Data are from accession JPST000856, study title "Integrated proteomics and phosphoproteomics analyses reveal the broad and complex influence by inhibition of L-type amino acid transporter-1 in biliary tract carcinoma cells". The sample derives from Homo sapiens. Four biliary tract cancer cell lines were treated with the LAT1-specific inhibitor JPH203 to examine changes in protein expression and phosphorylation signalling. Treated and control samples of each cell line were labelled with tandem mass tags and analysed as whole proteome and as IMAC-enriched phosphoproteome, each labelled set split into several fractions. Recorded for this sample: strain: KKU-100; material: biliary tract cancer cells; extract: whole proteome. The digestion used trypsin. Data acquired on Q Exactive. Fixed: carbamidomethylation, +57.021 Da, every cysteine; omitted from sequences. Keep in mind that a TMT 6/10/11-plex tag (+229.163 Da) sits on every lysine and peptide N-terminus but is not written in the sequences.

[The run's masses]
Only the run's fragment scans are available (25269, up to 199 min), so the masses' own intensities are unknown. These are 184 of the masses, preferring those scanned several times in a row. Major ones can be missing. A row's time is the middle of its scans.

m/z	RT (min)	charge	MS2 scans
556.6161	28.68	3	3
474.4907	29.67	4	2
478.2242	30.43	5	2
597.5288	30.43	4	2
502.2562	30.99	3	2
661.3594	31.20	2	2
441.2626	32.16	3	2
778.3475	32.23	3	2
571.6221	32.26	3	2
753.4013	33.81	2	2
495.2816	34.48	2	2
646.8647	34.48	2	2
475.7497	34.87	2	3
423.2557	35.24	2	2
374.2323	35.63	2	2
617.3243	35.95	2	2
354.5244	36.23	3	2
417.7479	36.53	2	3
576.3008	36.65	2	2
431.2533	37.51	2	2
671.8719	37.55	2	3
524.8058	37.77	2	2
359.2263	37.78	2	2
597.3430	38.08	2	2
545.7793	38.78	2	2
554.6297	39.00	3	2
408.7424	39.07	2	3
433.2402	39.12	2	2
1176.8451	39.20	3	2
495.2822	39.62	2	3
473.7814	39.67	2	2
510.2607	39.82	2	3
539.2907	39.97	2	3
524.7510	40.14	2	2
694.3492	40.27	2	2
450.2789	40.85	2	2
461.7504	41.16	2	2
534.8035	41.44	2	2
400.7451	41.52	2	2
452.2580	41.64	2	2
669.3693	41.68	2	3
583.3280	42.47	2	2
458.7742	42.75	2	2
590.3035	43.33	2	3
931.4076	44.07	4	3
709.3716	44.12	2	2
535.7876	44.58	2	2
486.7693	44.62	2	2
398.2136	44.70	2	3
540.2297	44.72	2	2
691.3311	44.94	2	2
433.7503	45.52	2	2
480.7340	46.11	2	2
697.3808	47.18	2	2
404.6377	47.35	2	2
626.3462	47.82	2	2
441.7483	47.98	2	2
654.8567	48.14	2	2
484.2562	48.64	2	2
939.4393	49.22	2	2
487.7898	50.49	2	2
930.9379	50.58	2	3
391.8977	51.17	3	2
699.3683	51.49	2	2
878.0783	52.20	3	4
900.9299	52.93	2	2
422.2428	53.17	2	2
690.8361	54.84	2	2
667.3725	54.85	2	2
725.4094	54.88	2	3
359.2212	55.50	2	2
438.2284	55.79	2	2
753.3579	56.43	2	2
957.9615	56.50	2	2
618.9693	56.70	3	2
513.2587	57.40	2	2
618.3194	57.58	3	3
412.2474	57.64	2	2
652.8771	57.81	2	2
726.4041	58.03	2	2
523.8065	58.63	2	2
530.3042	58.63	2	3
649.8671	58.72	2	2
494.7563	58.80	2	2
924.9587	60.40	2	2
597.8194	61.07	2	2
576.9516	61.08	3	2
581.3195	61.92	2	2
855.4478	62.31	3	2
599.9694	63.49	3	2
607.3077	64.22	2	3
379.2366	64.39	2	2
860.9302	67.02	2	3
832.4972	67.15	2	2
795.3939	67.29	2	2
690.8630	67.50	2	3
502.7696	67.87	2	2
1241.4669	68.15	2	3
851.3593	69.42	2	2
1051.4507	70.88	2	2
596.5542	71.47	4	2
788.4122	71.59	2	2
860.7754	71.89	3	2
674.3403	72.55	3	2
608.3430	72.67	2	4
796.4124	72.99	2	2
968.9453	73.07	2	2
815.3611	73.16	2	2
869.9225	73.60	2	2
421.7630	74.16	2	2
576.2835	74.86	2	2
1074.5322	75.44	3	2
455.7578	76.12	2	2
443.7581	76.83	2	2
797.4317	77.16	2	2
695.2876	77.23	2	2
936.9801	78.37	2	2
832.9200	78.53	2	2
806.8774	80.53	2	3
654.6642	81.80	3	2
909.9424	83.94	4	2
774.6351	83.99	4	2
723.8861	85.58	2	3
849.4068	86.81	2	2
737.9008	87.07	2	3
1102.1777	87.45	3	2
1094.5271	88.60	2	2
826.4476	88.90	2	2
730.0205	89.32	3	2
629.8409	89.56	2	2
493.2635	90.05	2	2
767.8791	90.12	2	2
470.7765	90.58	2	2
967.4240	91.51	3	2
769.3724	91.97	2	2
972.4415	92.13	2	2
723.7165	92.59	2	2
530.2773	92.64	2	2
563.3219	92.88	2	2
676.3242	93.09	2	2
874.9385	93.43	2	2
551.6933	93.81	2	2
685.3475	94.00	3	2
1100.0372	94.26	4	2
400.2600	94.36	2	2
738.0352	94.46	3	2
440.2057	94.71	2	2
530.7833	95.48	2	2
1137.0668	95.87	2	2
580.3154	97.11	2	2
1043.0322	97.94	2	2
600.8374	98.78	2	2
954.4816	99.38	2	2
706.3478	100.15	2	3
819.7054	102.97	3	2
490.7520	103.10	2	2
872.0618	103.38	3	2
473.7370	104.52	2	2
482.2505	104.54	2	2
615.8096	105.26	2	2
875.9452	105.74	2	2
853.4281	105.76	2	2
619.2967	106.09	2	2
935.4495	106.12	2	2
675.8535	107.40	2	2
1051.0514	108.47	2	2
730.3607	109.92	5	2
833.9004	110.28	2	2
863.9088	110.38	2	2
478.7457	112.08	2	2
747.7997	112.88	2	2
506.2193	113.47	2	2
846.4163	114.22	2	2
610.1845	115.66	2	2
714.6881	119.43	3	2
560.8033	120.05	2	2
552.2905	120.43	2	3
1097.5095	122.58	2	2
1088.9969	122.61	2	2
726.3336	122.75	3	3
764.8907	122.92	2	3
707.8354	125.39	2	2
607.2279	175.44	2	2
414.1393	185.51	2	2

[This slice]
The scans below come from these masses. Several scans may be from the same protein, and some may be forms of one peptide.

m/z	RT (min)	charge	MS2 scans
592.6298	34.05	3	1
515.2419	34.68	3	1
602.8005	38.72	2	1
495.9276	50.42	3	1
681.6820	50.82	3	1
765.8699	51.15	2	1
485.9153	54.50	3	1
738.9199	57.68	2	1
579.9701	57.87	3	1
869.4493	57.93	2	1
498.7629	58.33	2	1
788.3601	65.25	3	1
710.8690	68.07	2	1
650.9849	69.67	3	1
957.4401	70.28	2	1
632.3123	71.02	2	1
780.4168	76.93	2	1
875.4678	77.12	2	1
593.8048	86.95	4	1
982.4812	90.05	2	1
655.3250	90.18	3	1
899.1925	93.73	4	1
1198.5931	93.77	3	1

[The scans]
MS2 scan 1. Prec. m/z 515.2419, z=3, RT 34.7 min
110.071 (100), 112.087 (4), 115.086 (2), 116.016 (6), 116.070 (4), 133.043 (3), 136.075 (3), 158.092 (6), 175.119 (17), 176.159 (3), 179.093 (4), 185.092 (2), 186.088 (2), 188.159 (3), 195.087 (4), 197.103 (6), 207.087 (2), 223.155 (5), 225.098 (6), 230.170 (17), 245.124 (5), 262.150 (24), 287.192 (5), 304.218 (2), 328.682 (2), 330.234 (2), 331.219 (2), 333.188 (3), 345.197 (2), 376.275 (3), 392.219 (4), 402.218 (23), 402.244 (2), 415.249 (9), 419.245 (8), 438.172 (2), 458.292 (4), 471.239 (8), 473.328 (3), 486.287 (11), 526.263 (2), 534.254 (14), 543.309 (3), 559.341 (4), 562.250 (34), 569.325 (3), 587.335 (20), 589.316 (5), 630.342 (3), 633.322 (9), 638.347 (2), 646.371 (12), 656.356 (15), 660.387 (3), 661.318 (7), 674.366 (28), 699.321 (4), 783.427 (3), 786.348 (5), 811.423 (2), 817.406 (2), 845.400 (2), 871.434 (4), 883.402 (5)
Ranked matches:
- GDCVPSHGQDSR (confident, 99%)
Protein: Histone-lysine N-methyltransferase, H3 lysine-79 specific (DOT1L, Q8TEK3)
Annotation:
- 110.07: imm(H)
- 562.25: b3
- 262.15: y2
- 402.22: b2
- 230.17: intact tag
- 175.12: y1
- 534.25: a3
- 633.32: a4
- 661.32: b4
- 225.10: internal SH
- 197.10: internal SH-CO
- 158.09: y1-NH3
- 883.40: y8
- 287.19: b1
- 786.35: y7
- 245.12: y2-NH3
- 112.09: imm(R-NH3)
- 195.09: internal HG
- 699.32: y6
- 133.04: imm(C(cam))
- 438.17: internal HGQD
- 185.09: internal PS
- 817.41: a6
- 207.09: internal SH-H2O
- 186.09: internal GQ
- 845.40: b6

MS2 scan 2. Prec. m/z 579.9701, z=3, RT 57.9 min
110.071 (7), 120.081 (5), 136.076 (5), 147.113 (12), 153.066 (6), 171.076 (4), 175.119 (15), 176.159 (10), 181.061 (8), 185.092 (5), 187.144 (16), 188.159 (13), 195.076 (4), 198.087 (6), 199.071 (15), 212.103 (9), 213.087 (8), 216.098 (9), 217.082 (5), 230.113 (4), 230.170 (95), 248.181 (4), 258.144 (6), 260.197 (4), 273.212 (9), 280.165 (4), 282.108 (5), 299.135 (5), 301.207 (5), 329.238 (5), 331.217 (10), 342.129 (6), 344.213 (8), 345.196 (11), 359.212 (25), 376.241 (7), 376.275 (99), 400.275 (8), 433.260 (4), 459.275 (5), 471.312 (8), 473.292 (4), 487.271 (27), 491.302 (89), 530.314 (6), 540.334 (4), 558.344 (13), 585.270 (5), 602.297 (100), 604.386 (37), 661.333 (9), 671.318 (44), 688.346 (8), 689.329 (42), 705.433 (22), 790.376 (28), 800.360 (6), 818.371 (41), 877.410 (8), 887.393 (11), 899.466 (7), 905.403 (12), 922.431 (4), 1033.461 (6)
Ranked matches:
- EQDSESQTLDK (confident, 99%)
Protein: Caspase-8 (CASP8, Q14790)
Annotation:
- 602.30: b3
- 376.28: y1
- 230.17: intact tag
- 491.30: y2
- 671.32: b4-H2O
- 689.33: b4
- 818.37: b5
- 604.39: y3
- 790.38: a5
- 487.27: b2
- 359.21: b1
- 705.43: y4
- 199.07: internal SE-H2O
- 905.40: b6
- 887.39: b6-H2O
- 331.22: a1
- 661.33: a4
- 216.10: internal SQ
- 212.10: internal QT-H2O
- 877.41: a6
- 344.21: y4-H2O^2
- 800.36: b5-H2O
- 1033.46: b7
- 198.09: internal SQ-H2O
- 217.08: internal SE
- 585.27: b3-NH3
- 459.28: a2
- 230.11: internal QT
- 473.29: y2-H2O

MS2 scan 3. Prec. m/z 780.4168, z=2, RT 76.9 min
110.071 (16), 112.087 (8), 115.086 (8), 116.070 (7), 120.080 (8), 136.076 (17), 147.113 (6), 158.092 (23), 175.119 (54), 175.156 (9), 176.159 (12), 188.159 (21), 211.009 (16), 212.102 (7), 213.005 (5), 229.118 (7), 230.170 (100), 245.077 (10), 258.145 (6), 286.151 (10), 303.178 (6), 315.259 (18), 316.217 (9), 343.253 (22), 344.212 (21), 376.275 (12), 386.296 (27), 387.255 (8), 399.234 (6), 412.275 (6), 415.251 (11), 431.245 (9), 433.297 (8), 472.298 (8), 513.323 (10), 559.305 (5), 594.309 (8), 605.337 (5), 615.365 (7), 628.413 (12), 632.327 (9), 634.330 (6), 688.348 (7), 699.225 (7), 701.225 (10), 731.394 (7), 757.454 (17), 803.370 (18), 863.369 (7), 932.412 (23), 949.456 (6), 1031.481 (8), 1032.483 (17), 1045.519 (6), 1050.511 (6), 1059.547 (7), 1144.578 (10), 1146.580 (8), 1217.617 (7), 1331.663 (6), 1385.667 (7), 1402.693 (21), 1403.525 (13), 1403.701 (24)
Ranked matches:
- NASGEDEVLLGAR (confident, 99%)
Protein: ATP-binding cassette sub-family C member 3 (ABCC3, O15438)
Annotation:
- 230.17: intact tag
- 175.12: y1
- 932.41: b7
- 158.09: y1-NH3
- 344.21: b1
- 803.37: b6
- 757.45: y7
- 628.41: y6
- 415.25: b2
- 1144.58: b9
- 286.15: y3-NH3
- 316.22: a1
- 387.26: a2
- 1031.48: b8
- 112.09: imm(R-NH3)
- 688.35: b5
- 303.18: y3
- 399.23: y4-NH3
- 559.31: b4

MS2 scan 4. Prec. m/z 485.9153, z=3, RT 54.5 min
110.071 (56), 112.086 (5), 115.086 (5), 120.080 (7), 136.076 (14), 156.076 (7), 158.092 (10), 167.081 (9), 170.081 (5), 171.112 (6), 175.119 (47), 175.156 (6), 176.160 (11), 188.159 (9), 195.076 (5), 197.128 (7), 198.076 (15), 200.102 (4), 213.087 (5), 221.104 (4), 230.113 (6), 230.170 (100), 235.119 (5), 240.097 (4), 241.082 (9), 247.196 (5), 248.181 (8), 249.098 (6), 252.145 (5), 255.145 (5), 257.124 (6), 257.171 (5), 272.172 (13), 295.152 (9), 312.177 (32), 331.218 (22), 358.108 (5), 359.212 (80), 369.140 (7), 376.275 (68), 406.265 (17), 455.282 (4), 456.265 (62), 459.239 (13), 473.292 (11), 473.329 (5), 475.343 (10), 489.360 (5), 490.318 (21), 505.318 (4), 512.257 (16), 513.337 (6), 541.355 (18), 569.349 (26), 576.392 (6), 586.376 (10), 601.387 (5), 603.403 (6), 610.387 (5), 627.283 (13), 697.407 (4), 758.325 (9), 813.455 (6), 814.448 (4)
Ranked matches:
- EPIQMDAEHR with an M+1 precursor (confident, 99%)
Protein: HAUS augmin-like complex subunit 6 (HAUS6, Q7Z4H7)
Annotation:
- 230.17: intact tag
- 359.21: b1
- 456.27: b2
- 110.07: imm(H)
- 175.12: y1
- 312.18: y2
- 569.35: b3
- 331.22: a1
- 541.36: a3
- 512.26: y4
- 627.28: y5
- 158.09: y1-NH3
- 758.33: y6
- 295.15: y2-NH3
- 112.09: imm(R-NH3)
- 697.41: b4

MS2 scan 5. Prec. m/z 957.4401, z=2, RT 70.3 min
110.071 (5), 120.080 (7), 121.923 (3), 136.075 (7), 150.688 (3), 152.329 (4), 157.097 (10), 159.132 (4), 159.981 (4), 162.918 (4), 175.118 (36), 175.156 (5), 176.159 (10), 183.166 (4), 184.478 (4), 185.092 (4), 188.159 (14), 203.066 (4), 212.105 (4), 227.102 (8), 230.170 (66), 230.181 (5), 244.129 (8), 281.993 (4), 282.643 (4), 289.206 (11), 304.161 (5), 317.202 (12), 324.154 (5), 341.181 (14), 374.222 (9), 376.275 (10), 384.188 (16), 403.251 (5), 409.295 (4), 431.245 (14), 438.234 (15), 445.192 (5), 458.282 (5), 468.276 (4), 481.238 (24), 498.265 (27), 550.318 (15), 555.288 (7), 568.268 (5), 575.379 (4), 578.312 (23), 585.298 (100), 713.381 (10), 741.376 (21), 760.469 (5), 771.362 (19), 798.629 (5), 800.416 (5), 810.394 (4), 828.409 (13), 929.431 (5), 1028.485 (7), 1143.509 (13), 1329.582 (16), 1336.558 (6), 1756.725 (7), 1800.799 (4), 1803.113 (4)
Ranked matches:
- SGGFYSAEDADSPPER (confident, 99%)
Protein: Spermatogenesis-associated protein 20 (SPATA20, Q8TB22)
Annotation:
- 585.30: y5
- 230.17: intact tag
- 175.12: y1
- 498.27: y4
- 481.24: y4-NH3
- 578.31: b4
- 741.38: b5
- 771.36: y7
- 384.19: y3-NH3
- 1329.58: b11
- 550.32: a4
- 431.25: b3
- 1143.51: b9
- 828.41: b6
- 317.20: b1
- 289.21: a1
- 157.10: internal SP-CO
- 713.38: a5
- 374.22: b2
- 227.10: internal PE
- 136.08: imm(Y)
- 1028.49: b8
- 120.08: imm(F)
- 1336.56: y12
- 304.16: y2
- 568.27: y5-NH3
- 324.15: internal PPE
- 800.42: a6
- 403.25: a3
- 810.39: b6-H2O
- 185.09: internal SP
- 203.07: internal DS

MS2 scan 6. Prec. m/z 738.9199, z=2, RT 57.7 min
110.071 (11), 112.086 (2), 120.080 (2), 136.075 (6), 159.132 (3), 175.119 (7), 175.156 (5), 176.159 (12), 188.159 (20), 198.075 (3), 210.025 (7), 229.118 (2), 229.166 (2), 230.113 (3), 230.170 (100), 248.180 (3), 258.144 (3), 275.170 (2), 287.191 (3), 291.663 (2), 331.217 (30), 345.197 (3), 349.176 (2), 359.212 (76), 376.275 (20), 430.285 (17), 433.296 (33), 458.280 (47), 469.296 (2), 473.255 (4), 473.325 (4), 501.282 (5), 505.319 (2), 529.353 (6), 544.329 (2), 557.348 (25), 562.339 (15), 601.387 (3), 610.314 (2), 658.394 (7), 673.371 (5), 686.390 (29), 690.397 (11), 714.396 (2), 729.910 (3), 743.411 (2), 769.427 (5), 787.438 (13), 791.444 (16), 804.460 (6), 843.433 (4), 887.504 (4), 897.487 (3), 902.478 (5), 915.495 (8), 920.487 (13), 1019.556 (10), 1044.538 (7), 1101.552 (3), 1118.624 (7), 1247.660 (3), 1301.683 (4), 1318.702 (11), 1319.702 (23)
Ranked matches:
- EVVETQEGK (confident, 99%)
Protein: Large ribosomal subunit protein mL66 (MRPS18A, Q9NVS2)
Annotation:
- 230.17: intact tag
- 359.21: b1
- 458.28: b2
- 433.30: y2
- 331.22: a1
- 686.39: b4
- 557.35: b3
- 376.28: y1
- 430.29: a2
- 791.44: y5
- 562.34: y3
- 787.44: b5
- 920.49: y6
- 690.40: y4
- 1019.56: y7
- 915.50: b6
- 1118.62: y8
- 1044.54: b7
- 658.39: a4
- 529.35: a3
- 769.43: b5-H2O
- 902.48: y6-H2O
- 673.37: y4-NH3
- 887.50: a6
- 729.91: parent-H2O^2
- 230.11: internal TQ
- 1101.55: b8
- 897.49: b6-H2O
- 229.12: internal VE
- 544.33: y3-H2O

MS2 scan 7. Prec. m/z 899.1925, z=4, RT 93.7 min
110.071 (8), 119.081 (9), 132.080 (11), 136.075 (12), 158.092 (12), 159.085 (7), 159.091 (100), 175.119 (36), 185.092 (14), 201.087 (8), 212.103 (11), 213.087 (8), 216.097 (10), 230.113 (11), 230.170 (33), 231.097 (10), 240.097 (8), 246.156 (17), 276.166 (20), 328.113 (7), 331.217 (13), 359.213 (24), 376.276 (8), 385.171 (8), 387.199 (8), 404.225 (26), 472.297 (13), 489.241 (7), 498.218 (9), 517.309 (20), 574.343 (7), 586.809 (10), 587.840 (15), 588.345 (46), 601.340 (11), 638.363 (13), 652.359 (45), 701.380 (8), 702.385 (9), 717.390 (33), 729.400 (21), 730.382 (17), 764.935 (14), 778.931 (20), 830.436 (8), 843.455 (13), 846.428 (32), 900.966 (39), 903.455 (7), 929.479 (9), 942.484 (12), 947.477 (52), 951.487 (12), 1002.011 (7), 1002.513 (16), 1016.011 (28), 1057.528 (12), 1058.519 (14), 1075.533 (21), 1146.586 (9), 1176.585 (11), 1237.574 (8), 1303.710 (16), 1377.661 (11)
Ranked matches:
- EIEESKEPGVEDTEWSNTQTEEAIQTR (confident, 99%)
Protein: Serine/threonine-protein kinase VRK1 (VRK1, Q99986)
Annotation:
- 159.09: imm(W)
- 947.48: y8
- 588.35: y5
- 652.36: b7^2
- 900.97: b12^2
- 175.12: y1
- 230.17: intact tag
- 717.39: y6
- 846.43: y7
- 1016.01: b14^2
- 404.23: y3
- 359.21: b1
- 1075.53: y9
- 729.40: b9^2
- 517.31: y4
- 778.93: b10^2
- 276.17: y2
- 730.38: b4
- 1303.71: b7
- 587.84: b6^2
- 1058.52: y9-NH3
- 331.22: a1
- 472.30: b2
- 843.46: b11^2
- 951.49: b13^2
- 158.09: y1-NH3
- 1057.53: y9-H2O
- 942.48: b13-H2O^2
- 601.34: b3
- 212.10: internal TQ-H2O
- 230.11: internal TQ
- 1176.59: y10
- 1377.66: y12
- 231.10: internal TE
- 216.10: internal NT
- 498.22: internal PGVED
- 702.39: a4
- 387.20: y3-NH3
- 213.09: internal TE-H2O
- 201.09: internal EA
- 574.34: internal ESK

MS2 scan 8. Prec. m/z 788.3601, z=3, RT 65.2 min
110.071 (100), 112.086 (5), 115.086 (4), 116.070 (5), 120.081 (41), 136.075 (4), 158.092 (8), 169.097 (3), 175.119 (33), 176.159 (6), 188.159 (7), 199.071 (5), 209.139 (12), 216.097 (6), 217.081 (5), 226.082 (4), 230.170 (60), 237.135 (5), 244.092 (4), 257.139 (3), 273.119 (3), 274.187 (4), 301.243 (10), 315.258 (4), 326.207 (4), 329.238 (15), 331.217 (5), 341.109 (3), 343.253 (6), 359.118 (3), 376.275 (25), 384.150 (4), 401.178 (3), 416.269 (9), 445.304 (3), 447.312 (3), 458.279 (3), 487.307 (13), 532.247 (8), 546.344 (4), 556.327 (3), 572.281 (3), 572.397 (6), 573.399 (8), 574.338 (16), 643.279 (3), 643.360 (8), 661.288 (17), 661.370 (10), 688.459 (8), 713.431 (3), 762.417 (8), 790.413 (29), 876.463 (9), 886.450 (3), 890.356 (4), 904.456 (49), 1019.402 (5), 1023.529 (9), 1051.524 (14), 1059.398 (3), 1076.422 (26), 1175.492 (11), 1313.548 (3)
Ranked matches:
- VSASSENFHVGENDENQDR (confident, 99%)
Protein: Sodium- and chloride-dependent neutral and basic amino acid transporter B(0+) (SLC6A14, Q9UN76)
Annotation:
- 110.07: imm(H)
- 230.17: intact tag
- 904.46: b7
- 120.08: imm(F)
- 175.12: y1
- 790.41: b6
- 1076.42: y9
- 661.29: y5
- 574.34: b4
- 329.24: b1
- 1051.52: b8
- 487.31: b3
- 209.14: internal HV-CO
- 1175.49: y10
- 661.37: b5
- 301.24: a1
- 416.27: b2
- 876.46: a7
- 1023.53: a8
- 762.42: a6
- 643.36: b5-H2O
- 158.09: y1-NH3
- 532.25: y4
- 216.10: internal EN-CO
- 237.14: internal HV
- 112.09: imm(R-NH3)
- 199.07: internal SE-H2O
- 217.08: internal SE
- 1019.40: y8
- 244.09: internal EN
- 890.36: y7
- 546.34: a4
- 226.08: internal EN-H2O
- 643.28: y5-H2O
- 556.33: b4-H2O
- 341.11: internal END-H2O
- 401.18: y3-NH3
- 1059.40: y9-NH3
- 273.12: y2-NH3
- 359.12: internal END
- 886.45: b7-H2O

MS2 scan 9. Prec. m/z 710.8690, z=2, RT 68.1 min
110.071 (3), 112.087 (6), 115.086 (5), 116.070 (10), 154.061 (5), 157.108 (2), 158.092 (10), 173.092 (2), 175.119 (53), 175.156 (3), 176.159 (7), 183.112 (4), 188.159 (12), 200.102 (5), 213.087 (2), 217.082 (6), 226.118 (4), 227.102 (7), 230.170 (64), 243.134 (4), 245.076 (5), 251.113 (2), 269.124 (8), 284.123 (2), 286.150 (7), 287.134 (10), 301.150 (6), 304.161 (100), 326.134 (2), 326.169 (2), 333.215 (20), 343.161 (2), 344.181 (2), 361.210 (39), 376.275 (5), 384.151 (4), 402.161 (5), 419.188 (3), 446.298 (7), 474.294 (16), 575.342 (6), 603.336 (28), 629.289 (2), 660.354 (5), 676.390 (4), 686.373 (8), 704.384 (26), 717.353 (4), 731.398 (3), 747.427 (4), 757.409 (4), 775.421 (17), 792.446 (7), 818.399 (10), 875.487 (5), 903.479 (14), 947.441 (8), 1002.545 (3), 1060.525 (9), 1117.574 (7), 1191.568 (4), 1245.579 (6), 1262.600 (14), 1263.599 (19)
Ranked matches:
- MIETAQVDER (confident, 99%)
Protein: Ras-related protein Rab-21 (RAB21, Q9UL25)
Annotation:
- 304.16: y2
- 230.17: intact tag
- 175.12: y1
- 361.21: b1
- 603.34: b3
- 704.38: b4
- 333.22: a1
- 775.42: b5
- 474.29: b2
- 903.48: b6
- 158.09: y1-NH3
- 287.13: y2-NH3
- 818.40: y7
- 1060.53: y9
- 947.44: y8
- 686.37: b4-H2O
- 446.30: a2
- 1117.57: b8
- 286.15: y2-H2O
- 217.08: internal DE-CO
- 301.15: internal TAQ
- 112.09: imm(R-NH3)
- 575.34: a3
- 402.16: y3-NH3
- 200.10: internal AQ
- 875.49: a6
- 245.08: internal DE
- 747.43: a5
- 243.13: internal IE
- 717.35: y6
- 676.39: a4
- 757.41: b5-H2O
- 419.19: y3
- 1002.55: b7
- 344.18: internal IET
- 173.09: internal TA
- 343.16: internal QVD
- 326.17: internal IET-H2O
- 157.11: y1-H2O
- 629.29: y5-NH3

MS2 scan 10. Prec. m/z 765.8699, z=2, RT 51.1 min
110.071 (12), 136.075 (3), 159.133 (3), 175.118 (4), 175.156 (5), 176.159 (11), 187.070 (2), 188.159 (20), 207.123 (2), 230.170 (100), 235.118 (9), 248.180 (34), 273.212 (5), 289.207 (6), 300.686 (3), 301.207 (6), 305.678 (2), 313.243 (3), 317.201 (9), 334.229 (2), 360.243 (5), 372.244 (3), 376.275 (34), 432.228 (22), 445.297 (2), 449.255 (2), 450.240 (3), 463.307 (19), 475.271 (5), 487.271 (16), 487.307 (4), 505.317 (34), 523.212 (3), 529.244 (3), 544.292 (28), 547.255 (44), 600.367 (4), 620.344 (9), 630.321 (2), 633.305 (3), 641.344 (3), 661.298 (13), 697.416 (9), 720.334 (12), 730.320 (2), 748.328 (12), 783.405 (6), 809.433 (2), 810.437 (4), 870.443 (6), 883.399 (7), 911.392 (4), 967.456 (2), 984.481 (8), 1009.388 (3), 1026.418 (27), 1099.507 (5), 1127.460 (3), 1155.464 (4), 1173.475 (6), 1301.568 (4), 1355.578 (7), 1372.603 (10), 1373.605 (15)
Ranked matches:
- SDDNSYDEK (confident, 99%)
Protein: Serine--tRNA ligase, cytoplasmic (SARS1, P49591)
Annotation:
- 230.17: intact tag
- 547.26: b3
- 376.28: y1
- 505.32: y2
- 1026.42: b7
- 432.23: b2
- 661.30: b4
- 720.33: a5
- 748.33: b5
- 620.34: y3
- 317.20: b1
- 984.48: y6
- 883.40: a6
- 783.41: y4
- 289.21: a1
- 870.44: y5
- 1099.51: y7
- 911.39: b6
- 1155.46: b8
- 487.31: y2-H2O
- 1009.39: b7-NH3
- 136.08: imm(Y)
- 633.31: a4
- 529.24: b3-H2O
- 1127.46: a8
- 967.46: y6-NH3
- 730.32: b5-H2O

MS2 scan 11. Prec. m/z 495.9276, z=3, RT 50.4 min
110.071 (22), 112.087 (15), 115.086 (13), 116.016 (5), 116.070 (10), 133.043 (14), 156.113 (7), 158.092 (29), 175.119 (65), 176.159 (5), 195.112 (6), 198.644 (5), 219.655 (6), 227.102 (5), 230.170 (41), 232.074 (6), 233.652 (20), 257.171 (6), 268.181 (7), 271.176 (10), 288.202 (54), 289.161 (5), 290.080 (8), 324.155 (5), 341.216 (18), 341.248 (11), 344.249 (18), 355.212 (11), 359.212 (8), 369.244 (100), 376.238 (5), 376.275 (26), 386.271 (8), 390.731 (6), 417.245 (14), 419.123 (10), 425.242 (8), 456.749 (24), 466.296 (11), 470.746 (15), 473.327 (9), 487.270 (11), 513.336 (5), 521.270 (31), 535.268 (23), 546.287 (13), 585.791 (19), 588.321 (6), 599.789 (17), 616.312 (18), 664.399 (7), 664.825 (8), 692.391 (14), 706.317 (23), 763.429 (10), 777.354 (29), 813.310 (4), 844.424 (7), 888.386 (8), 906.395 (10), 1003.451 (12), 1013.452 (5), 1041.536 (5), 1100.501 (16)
Ranked matches:
- RPPEACEELR (confident, 99%)
Protein: Dynein axonemal assembly factor 5 (DNAAF5, Q86Y56)
Annotation:
- 175.12: y1
- 288.20: y2
- 230.17: intact tag
- 777.35: y6
- 158.09: y1-NH3
- 535.27: b7^2
- 706.32: y5
- 233.65: b2-NH3^2
- 599.79: b8^2
- 1100.50: y9
- 112.09: imm(R-NH3)
- 470.75: b6^2
- 692.39: b4-NH3
- 133.04: imm(C(cam))
- 417.25: y3
- 546.29: y4
- 1003.45: y8
- 466.30: b2-NH3
- 355.21: b4^2
- 419.12: internal CEE
- 906.40: y7
- 763.43: b5-NH3
- 271.18: y2-NH3
- 888.39: y7-H2O
- 290.08: internal CE
- 386.27: b1
- 232.07: internal AC
- 390.73: b5^2
- 195.11: internal PP
- 324.16: internal PPE
- 227.10: internal PE

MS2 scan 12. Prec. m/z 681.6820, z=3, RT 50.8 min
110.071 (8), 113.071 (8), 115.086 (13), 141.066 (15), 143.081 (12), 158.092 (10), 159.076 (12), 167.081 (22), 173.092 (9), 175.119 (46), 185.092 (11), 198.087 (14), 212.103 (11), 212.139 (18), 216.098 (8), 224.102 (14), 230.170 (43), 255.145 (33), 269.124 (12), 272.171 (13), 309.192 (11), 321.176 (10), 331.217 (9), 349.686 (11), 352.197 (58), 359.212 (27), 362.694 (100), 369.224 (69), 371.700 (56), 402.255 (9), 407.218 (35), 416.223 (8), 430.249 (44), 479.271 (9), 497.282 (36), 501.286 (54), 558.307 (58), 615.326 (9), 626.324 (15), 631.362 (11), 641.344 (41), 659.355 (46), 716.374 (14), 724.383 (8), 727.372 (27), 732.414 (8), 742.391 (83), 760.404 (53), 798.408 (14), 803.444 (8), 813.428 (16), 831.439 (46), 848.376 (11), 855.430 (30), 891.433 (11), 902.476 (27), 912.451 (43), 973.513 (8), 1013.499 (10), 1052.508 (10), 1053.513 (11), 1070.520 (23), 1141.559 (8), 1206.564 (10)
Ranked matches:
- EAAGTTAAAGTGGATEQPPR (confident, 99%)
Protein: U4/U6.U5 tri-snRNP-associated protein 1 (SART1, O43290)
Annotation:
- 742.39: b6-H2O
- 369.22: y3
- 558.31: b4
- 352.20: y3-NH3
- 501.29: b3
- 760.40: b6
- 659.36: b5
- 175.12: y1
- 831.44: b7
- 430.25: b2
- 230.17: intact tag
- 912.45: y9
- 641.34: b5-H2O
- 497.28: y4
- 255.15: y2-NH3
- 855.43: y8
- 359.21: b1
- 902.48: b8
- 727.37: y6
- 1070.52: y11
- 813.43: b7-H2O
- 626.32: y5
- 141.07: internal GT-H2O
- 798.41: y7
- 198.09: internal GTG-H2O
- 115.09: internal AA-CO
- 272.17: y2
- 143.08: internal AA
- 159.08: internal GT
- 631.36: a5
- 1053.51: y11-H2O M+1
- 158.09: y1-NH3
- 1052.51: y11-H2O
- 1013.50: y10
- 331.22: a1
- 402.26: a2
- 173.09: internal TA
- 479.27: y4-H2O
- 1141.56: y12
- 973.51: b9
- 803.44: a7
- 216.10: internal GTG

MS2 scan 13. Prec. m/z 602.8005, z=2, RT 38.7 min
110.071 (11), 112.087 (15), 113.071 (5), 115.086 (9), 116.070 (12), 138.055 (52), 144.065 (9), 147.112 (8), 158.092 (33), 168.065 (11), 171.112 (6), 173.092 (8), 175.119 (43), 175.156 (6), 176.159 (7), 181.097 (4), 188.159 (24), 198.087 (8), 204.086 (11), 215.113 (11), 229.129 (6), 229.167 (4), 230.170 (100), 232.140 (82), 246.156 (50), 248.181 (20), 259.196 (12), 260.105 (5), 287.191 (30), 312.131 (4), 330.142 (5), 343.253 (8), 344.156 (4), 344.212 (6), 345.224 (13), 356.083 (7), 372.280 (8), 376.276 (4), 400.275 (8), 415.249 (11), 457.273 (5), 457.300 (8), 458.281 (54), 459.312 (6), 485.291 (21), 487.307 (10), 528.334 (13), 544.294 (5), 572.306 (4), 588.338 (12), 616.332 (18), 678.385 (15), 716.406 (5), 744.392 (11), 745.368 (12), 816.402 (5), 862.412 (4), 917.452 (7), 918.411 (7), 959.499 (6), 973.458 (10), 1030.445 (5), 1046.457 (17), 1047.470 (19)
Ranked matches:
- GPTMQNDGR (confident, 99%)
Protein: Cell cycle progression protein 1 (CCPG1, Q9ULG6)
Annotation:
- 230.17: intact tag
- 232.14: y2
- 175.12: y1
- 158.09: y1-NH3
- 287.19: b1
- 485.29: b3
- 616.33: b4
- 112.09: imm(R-NH3)
- 259.20: a1
- 588.34: a4
- 744.39: b5
- 215.11: y2-NH3
- 973.46: b7
- 457.30: a3
- 918.41: y8
- 330.14: y3-NH3

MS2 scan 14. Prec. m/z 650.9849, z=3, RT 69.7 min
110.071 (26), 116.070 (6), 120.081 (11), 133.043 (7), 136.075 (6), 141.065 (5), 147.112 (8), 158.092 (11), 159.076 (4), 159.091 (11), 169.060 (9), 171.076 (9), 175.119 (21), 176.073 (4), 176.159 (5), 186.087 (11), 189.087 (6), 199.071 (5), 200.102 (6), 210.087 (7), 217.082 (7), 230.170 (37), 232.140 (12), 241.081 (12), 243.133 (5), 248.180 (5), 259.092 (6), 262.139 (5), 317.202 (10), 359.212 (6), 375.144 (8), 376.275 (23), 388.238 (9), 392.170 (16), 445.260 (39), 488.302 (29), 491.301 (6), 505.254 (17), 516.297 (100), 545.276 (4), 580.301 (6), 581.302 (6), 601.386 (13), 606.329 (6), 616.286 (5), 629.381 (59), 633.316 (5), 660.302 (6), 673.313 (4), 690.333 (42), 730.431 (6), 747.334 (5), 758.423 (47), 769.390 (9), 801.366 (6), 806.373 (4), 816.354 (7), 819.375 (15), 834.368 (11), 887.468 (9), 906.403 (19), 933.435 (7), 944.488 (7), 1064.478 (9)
Ranked matches:
- SAGALEEGTSEGQLCGR (confident, 99%)
Protein: Armadillo repeat-containing protein 10 (ARMC10, Q8N2F6)
Annotation:
- 516.30: b4
- 629.38: b5
- 758.42: b6
- 690.33: y6
- 445.26: b3
- 230.17: intact tag
- 488.30: a4
- 175.12: y1
- 906.40: y8
- 505.25: y4
- 392.17: y3
- 819.38: y7
- 601.39: a5
- 232.14: y2
- 241.08: internal EE-H2O
- 158.09: y1-NH3
- 186.09: internal GQ
- 317.20: b1
- 1064.48: y10
- 887.47: b7
- 388.24: b2
- 171.08: internal TS-H2O
- 375.14: y3-NH3
- 133.04: imm(C(cam))
- 944.49: b8
- 217.08: internal SE
- 730.43: a6
- 801.37: y7-H2O
- 189.09: internal TS
- 259.09: internal EE
- 200.10: internal AGA
- 633.32: y5
- 199.07: internal SE-H2O
- 141.07: internal GT-H2O
- 243.13: internal LE
- 616.29: y5-NH3
- 673.31: y6-NH3
- 159.08: internal GT
Probably mixed in: EGEDSSVIHYDDK, charge 3, m/z 651.33; its peaks: y1 376.28, y2 491.30, b3 545.28, y3 606.33, b4 660.30, b5 747.33, y4 769.39, b6 834.37, b7 933.44

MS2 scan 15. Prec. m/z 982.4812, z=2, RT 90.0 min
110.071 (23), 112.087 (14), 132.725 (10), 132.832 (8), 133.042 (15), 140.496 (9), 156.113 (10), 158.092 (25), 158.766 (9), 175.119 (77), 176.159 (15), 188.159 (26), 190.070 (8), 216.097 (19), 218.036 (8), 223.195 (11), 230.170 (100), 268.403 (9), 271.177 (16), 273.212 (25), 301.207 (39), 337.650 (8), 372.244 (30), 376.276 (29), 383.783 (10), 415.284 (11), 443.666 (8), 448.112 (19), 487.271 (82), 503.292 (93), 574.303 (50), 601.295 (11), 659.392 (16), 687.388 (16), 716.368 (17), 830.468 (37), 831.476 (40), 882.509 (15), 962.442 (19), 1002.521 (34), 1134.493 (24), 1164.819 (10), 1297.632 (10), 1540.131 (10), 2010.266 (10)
Ranked matches:
- AADSICDGDLVDSQIR (confident, 99%)
Protein: Replication factor C subunit 1 (RFC1, P35251)
Annotation:
- 230.17: intact tag
- 503.29: y4
- 487.27: b3
- 175.12: y1
- 574.30: b4
- 831.48: y7 M+1
- 301.21: b1
- 830.47: y7
- 1002.52: y9
- 372.24: b2
- 158.09: y1-NH3
- 273.21: a1
- 1134.49: b9
- 216.10: internal SQ
- 962.44: b7
- 448.11: internal CDGD
- 687.39: b5
- 271.18: y2-NH3
- 659.39: a5
- 133.04: imm(C(cam))
- 112.09: imm(R-NH3)
- 601.30: y5-NH3

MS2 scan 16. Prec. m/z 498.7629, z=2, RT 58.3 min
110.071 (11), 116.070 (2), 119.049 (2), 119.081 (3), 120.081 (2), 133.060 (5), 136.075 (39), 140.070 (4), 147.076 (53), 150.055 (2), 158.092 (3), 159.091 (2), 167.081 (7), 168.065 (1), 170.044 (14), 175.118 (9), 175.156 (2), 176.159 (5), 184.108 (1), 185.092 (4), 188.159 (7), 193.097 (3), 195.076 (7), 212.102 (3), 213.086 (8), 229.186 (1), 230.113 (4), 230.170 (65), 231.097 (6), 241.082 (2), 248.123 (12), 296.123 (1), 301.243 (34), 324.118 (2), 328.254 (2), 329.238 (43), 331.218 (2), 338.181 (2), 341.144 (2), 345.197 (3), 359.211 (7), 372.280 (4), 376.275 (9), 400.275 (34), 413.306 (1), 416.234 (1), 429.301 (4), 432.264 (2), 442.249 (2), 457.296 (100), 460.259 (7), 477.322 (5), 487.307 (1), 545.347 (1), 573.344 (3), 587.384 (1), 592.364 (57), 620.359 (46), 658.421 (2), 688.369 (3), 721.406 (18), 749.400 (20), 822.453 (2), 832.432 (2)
Ranked matches:
- VAGYETQ (confident, 99%)
Protein: Cytotoxic granule associated RNA binding protein TIA1 (TIA1, P31483)
Annotation:
- 457.30: b3
- 230.17: intact tag
- 592.36: a4
- 147.08: y1
- 620.36: b4
- 329.24: b1
- 136.08: imm(Y)
- 400.28: b2
- 301.24: a1
- 749.40: b5
- 721.41: a5
- 248.12: y2
- 231.10: y2-NH3
- 429.30: a3
- 372.28: a2
- 230.11: y2-H2O
- 832.43: b6-H2O

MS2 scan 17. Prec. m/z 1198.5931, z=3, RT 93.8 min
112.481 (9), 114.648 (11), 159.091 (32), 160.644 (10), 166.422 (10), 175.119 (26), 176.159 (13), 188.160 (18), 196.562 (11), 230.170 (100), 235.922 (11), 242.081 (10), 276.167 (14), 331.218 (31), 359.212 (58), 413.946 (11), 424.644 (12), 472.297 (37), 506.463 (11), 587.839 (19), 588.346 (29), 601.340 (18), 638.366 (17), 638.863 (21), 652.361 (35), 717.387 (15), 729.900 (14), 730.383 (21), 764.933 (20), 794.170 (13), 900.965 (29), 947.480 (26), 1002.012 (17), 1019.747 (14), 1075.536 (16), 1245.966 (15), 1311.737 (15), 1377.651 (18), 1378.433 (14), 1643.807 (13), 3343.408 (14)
Same neutral mass as scan 7, at another charge and at about the same time. Recurring here: scan 7's b12^2, y1, y2, y5, y6, y8, y9 and y12.
Ranked matches:
- EIEESKEPGVEDTEWSNTQTEEAIQTR (confident, 99%)
Protein: Serine/threonine-protein kinase VRK1 (VRK1, Q99986)
Annotation:
- 230.17: intact tag
- 359.21: b1
- 472.30: b2
- 652.36: b7^2
- 159.09: imm(W)
- 331.22: a1
- 588.35: y5
- 900.97: b12^2
- 947.48: y8
- 175.12: y1
- 730.38: b4
- 587.84: b6^2
- 601.34: b3
- 1377.65: y12
- 1075.54: y9
- 717.39: y6
- 276.17: y2

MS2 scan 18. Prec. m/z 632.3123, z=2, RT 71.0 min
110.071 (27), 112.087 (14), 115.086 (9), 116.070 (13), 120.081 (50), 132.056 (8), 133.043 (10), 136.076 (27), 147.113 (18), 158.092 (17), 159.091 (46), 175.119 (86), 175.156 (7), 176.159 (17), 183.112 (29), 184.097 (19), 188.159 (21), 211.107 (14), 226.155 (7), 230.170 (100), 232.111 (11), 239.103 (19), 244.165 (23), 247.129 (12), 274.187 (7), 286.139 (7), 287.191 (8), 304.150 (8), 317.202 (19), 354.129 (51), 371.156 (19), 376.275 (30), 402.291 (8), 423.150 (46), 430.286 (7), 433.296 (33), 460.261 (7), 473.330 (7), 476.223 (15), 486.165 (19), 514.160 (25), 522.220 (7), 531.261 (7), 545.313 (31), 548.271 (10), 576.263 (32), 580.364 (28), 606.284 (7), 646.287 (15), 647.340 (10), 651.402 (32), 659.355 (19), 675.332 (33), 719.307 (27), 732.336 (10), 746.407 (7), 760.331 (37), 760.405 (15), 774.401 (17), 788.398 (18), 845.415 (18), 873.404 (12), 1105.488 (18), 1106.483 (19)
Ranked matches:
- SLDNEWDR (confident, 99%)
Protein: YLP motif-containing protein 1 (YLPM1, P49750)
Annotation:
- 230.17: intact tag
- 175.12: y1
- 159.09: imm(W)
- 545.31: b3
- 719.31: y5
- 659.36: b4
- 317.20: b1
- 788.40: b5
- 158.09: y1-NH3
- 760.41: a5
- 476.22: y3
- 112.09: imm(R-NH3)
- 402.29: a2
- 430.29: b2

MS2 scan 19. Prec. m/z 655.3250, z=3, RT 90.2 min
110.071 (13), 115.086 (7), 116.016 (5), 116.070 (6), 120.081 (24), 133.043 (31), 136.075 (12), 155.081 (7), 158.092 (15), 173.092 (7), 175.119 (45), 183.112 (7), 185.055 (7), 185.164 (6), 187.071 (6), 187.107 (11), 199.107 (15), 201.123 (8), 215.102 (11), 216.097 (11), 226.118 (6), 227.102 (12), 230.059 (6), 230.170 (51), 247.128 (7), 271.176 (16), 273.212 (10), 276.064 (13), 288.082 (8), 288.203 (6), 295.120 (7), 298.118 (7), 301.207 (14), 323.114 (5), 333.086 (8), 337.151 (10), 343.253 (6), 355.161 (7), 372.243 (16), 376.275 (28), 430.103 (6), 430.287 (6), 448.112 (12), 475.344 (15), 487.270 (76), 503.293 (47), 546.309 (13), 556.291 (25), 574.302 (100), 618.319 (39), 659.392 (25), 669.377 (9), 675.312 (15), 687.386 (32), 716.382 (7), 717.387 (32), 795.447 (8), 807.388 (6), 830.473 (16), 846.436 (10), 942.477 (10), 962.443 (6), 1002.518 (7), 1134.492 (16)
Same neutral mass as scan 15, in a different charge state and at about the same time. Recurring here: scan 15's b4, b5, b7, b9, y1, y4, y7 and y9.
Ranked matches:
- AADSICDGDLVDSQIR (confident, 99%)
Protein: Replication factor C subunit 1 (RFC1, P35251)
Annotation:
- 574.30: b4
- 487.27: b3
- 230.17: intact tag
- 503.29: y4
- 175.12: y1
- 618.32: y5
- 687.39: b5
- 717.39: y6
- 133.04: imm(C(cam))
- 659.39: a5
- 556.29: b4-H2O
- 372.24: b2
- 830.47: y7
- 271.18: y2-NH3
- 1134.49: b9
- 158.09: y1-NH3
- 301.21: b1
- 546.31: a4
- 276.06: internal CD
- 448.11: internal CDGD
- 216.10: internal SQ
- 187.11: internal VD-CO
- 215.10: internal VD
- 273.21: a1
- 669.38: b5-H2O
- 201.12: internal SI
- 288.08: internal DGD
- 333.09: internal CDG
- 1002.52: y9
- 183.11: internal SI-H2O
- 962.44: b7
- 187.07: internal AD
- 288.20: y2

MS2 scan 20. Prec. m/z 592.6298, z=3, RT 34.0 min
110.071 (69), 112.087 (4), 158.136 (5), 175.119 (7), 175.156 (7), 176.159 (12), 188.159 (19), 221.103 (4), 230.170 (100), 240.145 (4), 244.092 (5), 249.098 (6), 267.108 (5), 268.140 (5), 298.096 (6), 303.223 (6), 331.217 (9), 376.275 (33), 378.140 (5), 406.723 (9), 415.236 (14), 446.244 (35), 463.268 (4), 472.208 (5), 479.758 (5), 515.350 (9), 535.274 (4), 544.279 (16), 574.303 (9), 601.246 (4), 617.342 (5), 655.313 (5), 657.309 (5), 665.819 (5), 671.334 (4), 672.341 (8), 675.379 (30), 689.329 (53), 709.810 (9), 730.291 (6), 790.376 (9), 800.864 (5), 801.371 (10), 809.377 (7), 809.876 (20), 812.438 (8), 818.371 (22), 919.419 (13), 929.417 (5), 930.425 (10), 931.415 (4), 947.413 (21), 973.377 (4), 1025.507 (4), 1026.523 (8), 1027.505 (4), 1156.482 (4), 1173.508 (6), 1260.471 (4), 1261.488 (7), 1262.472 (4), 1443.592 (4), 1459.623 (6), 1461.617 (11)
Ranked matches:
- TDQDEEHCRK (confident, 99%)
Protein: Proteasomal ubiquitin receptor ADRM1 (ADRM1, Q16186)
Annotation:
- 230.17: intact tag
- 110.07: imm(H)
- 689.33: b4
- 446.24: b2
- 376.28: y1
- 675.38: y3-NH3
- 818.37: b5
- 947.41: b6
- 544.28: y6^2
- 415.24: y4^2
- 919.42: a6
- 331.22: b1
- 406.72: y4-NH3^2
- 574.30: b3
- 790.38: a5
- 515.35: y2-NH3
- 812.44: y4-NH3
- 303.22: a1
- 298.10: internal HC
- 249.10: internal EH-H2O
- 665.82: y8^2
- 479.76: y5^2
- 244.09: internal DQ
- 267.11: internal EH
- 657.31: y8-NH3^2
- 112.09: imm(R-NH3)
- 535.27: y6-H2O^2

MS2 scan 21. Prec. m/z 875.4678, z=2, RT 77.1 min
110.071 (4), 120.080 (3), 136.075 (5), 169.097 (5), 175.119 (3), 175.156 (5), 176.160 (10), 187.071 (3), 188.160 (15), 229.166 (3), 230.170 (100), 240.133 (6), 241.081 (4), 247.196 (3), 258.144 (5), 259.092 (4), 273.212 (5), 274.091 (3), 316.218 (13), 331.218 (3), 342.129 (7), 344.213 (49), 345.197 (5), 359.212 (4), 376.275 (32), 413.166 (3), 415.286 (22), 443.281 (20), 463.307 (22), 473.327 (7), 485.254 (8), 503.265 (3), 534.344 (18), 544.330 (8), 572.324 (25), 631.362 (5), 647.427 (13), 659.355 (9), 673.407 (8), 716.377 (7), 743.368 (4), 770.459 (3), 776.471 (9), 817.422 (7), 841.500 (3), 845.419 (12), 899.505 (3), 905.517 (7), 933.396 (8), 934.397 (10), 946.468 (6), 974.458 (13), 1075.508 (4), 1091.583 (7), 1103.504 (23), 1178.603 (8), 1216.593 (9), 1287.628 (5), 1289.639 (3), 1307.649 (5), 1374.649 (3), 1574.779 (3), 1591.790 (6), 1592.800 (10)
Ranked matches:
- NVESGEEELASK (confident, 99%)
Protein: Serine/threonine-protein phosphatase PGAM5, mitochondrial (PGAM5, Q96HS1)
Annotation:
- 230.17: intact tag
- 344.21: b1
- 376.28: y1
- 572.32: b3
- 1103.50: b8
- 463.31: y2
- 415.29: a2
- 443.28: b2
- 534.34: y3
- 974.46: b7
- 647.43: y4
- 316.22: a1
- 845.42: b6
- 776.47: y5
- 659.36: b4
- 1216.59: b9
- 544.33: a3
- 1178.60: y9
- 905.52: y6
- 817.42: a6
- 716.38: b5
- 1091.58: y8
- 946.47: a7
- 1307.65: y10
- 1287.63: b10
- 631.36: a4
- 259.09: internal EE
- 1075.51: a8
- 241.08: internal EE-H2O
- 187.07: internal GE
- 1289.64: y10-H2O
- 1374.65: b11

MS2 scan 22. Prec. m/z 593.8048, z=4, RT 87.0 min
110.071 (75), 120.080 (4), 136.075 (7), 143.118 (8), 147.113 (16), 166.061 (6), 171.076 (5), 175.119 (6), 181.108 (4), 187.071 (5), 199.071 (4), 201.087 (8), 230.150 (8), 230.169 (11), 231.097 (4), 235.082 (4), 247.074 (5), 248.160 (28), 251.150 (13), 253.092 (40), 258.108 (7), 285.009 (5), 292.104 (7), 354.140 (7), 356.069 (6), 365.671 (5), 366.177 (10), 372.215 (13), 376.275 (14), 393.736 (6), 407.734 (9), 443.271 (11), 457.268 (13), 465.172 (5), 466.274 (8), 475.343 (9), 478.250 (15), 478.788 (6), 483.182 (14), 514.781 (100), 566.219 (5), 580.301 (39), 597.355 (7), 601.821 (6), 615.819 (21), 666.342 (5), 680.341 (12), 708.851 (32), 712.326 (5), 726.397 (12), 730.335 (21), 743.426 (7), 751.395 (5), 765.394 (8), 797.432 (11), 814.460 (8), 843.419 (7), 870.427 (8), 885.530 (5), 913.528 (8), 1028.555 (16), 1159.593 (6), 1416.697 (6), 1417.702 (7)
Ranked matches: no peptide assigned

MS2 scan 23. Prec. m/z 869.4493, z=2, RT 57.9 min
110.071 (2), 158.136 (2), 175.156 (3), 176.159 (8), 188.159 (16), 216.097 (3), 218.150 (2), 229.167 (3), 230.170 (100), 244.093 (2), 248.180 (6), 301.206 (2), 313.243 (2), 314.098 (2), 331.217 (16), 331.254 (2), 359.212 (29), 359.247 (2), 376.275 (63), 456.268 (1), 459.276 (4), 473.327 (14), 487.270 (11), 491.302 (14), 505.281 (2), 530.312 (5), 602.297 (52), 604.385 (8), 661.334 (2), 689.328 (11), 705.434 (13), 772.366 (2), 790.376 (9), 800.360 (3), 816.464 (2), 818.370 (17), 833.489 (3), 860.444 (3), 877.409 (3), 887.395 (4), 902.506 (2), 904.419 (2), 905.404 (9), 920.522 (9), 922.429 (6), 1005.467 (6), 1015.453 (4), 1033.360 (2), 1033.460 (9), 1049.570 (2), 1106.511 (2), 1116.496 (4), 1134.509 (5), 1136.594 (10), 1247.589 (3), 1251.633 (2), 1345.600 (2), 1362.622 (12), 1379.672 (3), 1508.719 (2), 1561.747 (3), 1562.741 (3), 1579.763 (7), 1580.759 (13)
The same neutral mass as scan 2, at another charge and at about the same time. The peaks in common include that scan's b4, b5, b6, b7, y1, y2, y3 and y4.
Ranked matches:
- EQDSESQTLDK (confident, 99%)
Protein: Caspase-8 (CASP8, Q14790)
Annotation:
- 230.17: intact tag
- 376.28: y1
- 602.30: b3
- 359.21: b1
- 818.37: b5
- 331.22: a1
- 491.30: y2
- 705.43: y4
- 1362.62: b10
- 487.27: b2
- 689.33: b4
- 1136.59: y8
- 790.38: a5
- 905.40: b6
- 1033.46: b7
- 920.52: y6
- 604.39: y3
- 1005.47: a7
- 1134.51: b8
- 459.28: a2
- 1116.50: b8-H2O
- 1015.45: b7-H2O
- 887.40: b6-H2O
- 877.41: a6
- 833.49: y5
- 1247.59: b9
- 800.36: b5-H2O
- 860.44: parent-H2O^2
- 1379.67: y10
- 216.10: internal SQ
- 1049.57: y7
- 1251.63: y9
- 661.33: a4
- 1106.51: a8
- 816.46: y5-NH3
- 244.09: internal QD
- 1345.60: b10-NH3
- 359.25: y1-NH3
- 902.51: y6-H2O

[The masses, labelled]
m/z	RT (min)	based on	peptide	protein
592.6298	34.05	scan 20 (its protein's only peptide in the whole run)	TDQDEEHCRK	ADRM1 (rests on one peptide)
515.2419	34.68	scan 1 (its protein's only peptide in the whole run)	GDCVPSHGQDSR	DOT1L (rests on one peptide)
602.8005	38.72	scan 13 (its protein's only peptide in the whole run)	GPTMQNDGR	CCPG1 (rests on one peptide)
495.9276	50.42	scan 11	RPPEACEELR	DNAAF5
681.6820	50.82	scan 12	EAAGTTAAAGTGGATEQPPR	SART1
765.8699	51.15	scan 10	SDDNSYDEK	SARS1
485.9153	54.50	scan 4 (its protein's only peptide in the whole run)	EPIQMDAEHR with an M+1 precursor	HAUS6 (rests on one peptide)
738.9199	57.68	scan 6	EVVETQEGK	MRPS18A
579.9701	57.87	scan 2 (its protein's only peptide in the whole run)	EQDSESQTLDK	CASP8 (rests on one peptide)
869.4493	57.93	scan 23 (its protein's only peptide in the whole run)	EQDSESQTLDK	CASP8 (rests on one peptide)
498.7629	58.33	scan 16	VAGYETQ	TIA1
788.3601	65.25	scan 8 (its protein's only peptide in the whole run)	VSASSENFHVGENDENQDR	SLC6A14 (rests on one peptide)
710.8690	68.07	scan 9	MIETAQVDER	RAB21
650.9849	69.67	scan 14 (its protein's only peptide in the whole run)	SAGALEEGTSEGQLCGR	ARMC10 (rests on one peptide)
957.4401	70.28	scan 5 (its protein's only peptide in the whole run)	SGGFYSAEDADSPPER	SPATA20 (rests on one peptide)
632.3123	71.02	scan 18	SLDNEWDR	YLPM1
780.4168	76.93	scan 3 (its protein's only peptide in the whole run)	NASGEDEVLLGAR	ABCC3 (rests on one peptide)
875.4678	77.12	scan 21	NVESGEEELASK	PGAM5
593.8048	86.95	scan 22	unknown	-
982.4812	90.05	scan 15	AADSICDGDLVDSQIR	RFC1
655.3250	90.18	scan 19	AADSICDGDLVDSQIR	RFC1
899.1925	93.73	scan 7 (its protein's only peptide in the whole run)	EIEESKEPGVEDTEWSNTQTEEAIQTR	VRK1 (rests on one peptide)
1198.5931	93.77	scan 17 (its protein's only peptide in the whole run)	EIEESKEPGVEDTEWSNTQTEEAIQTR	VRK1 (rests on one peptide)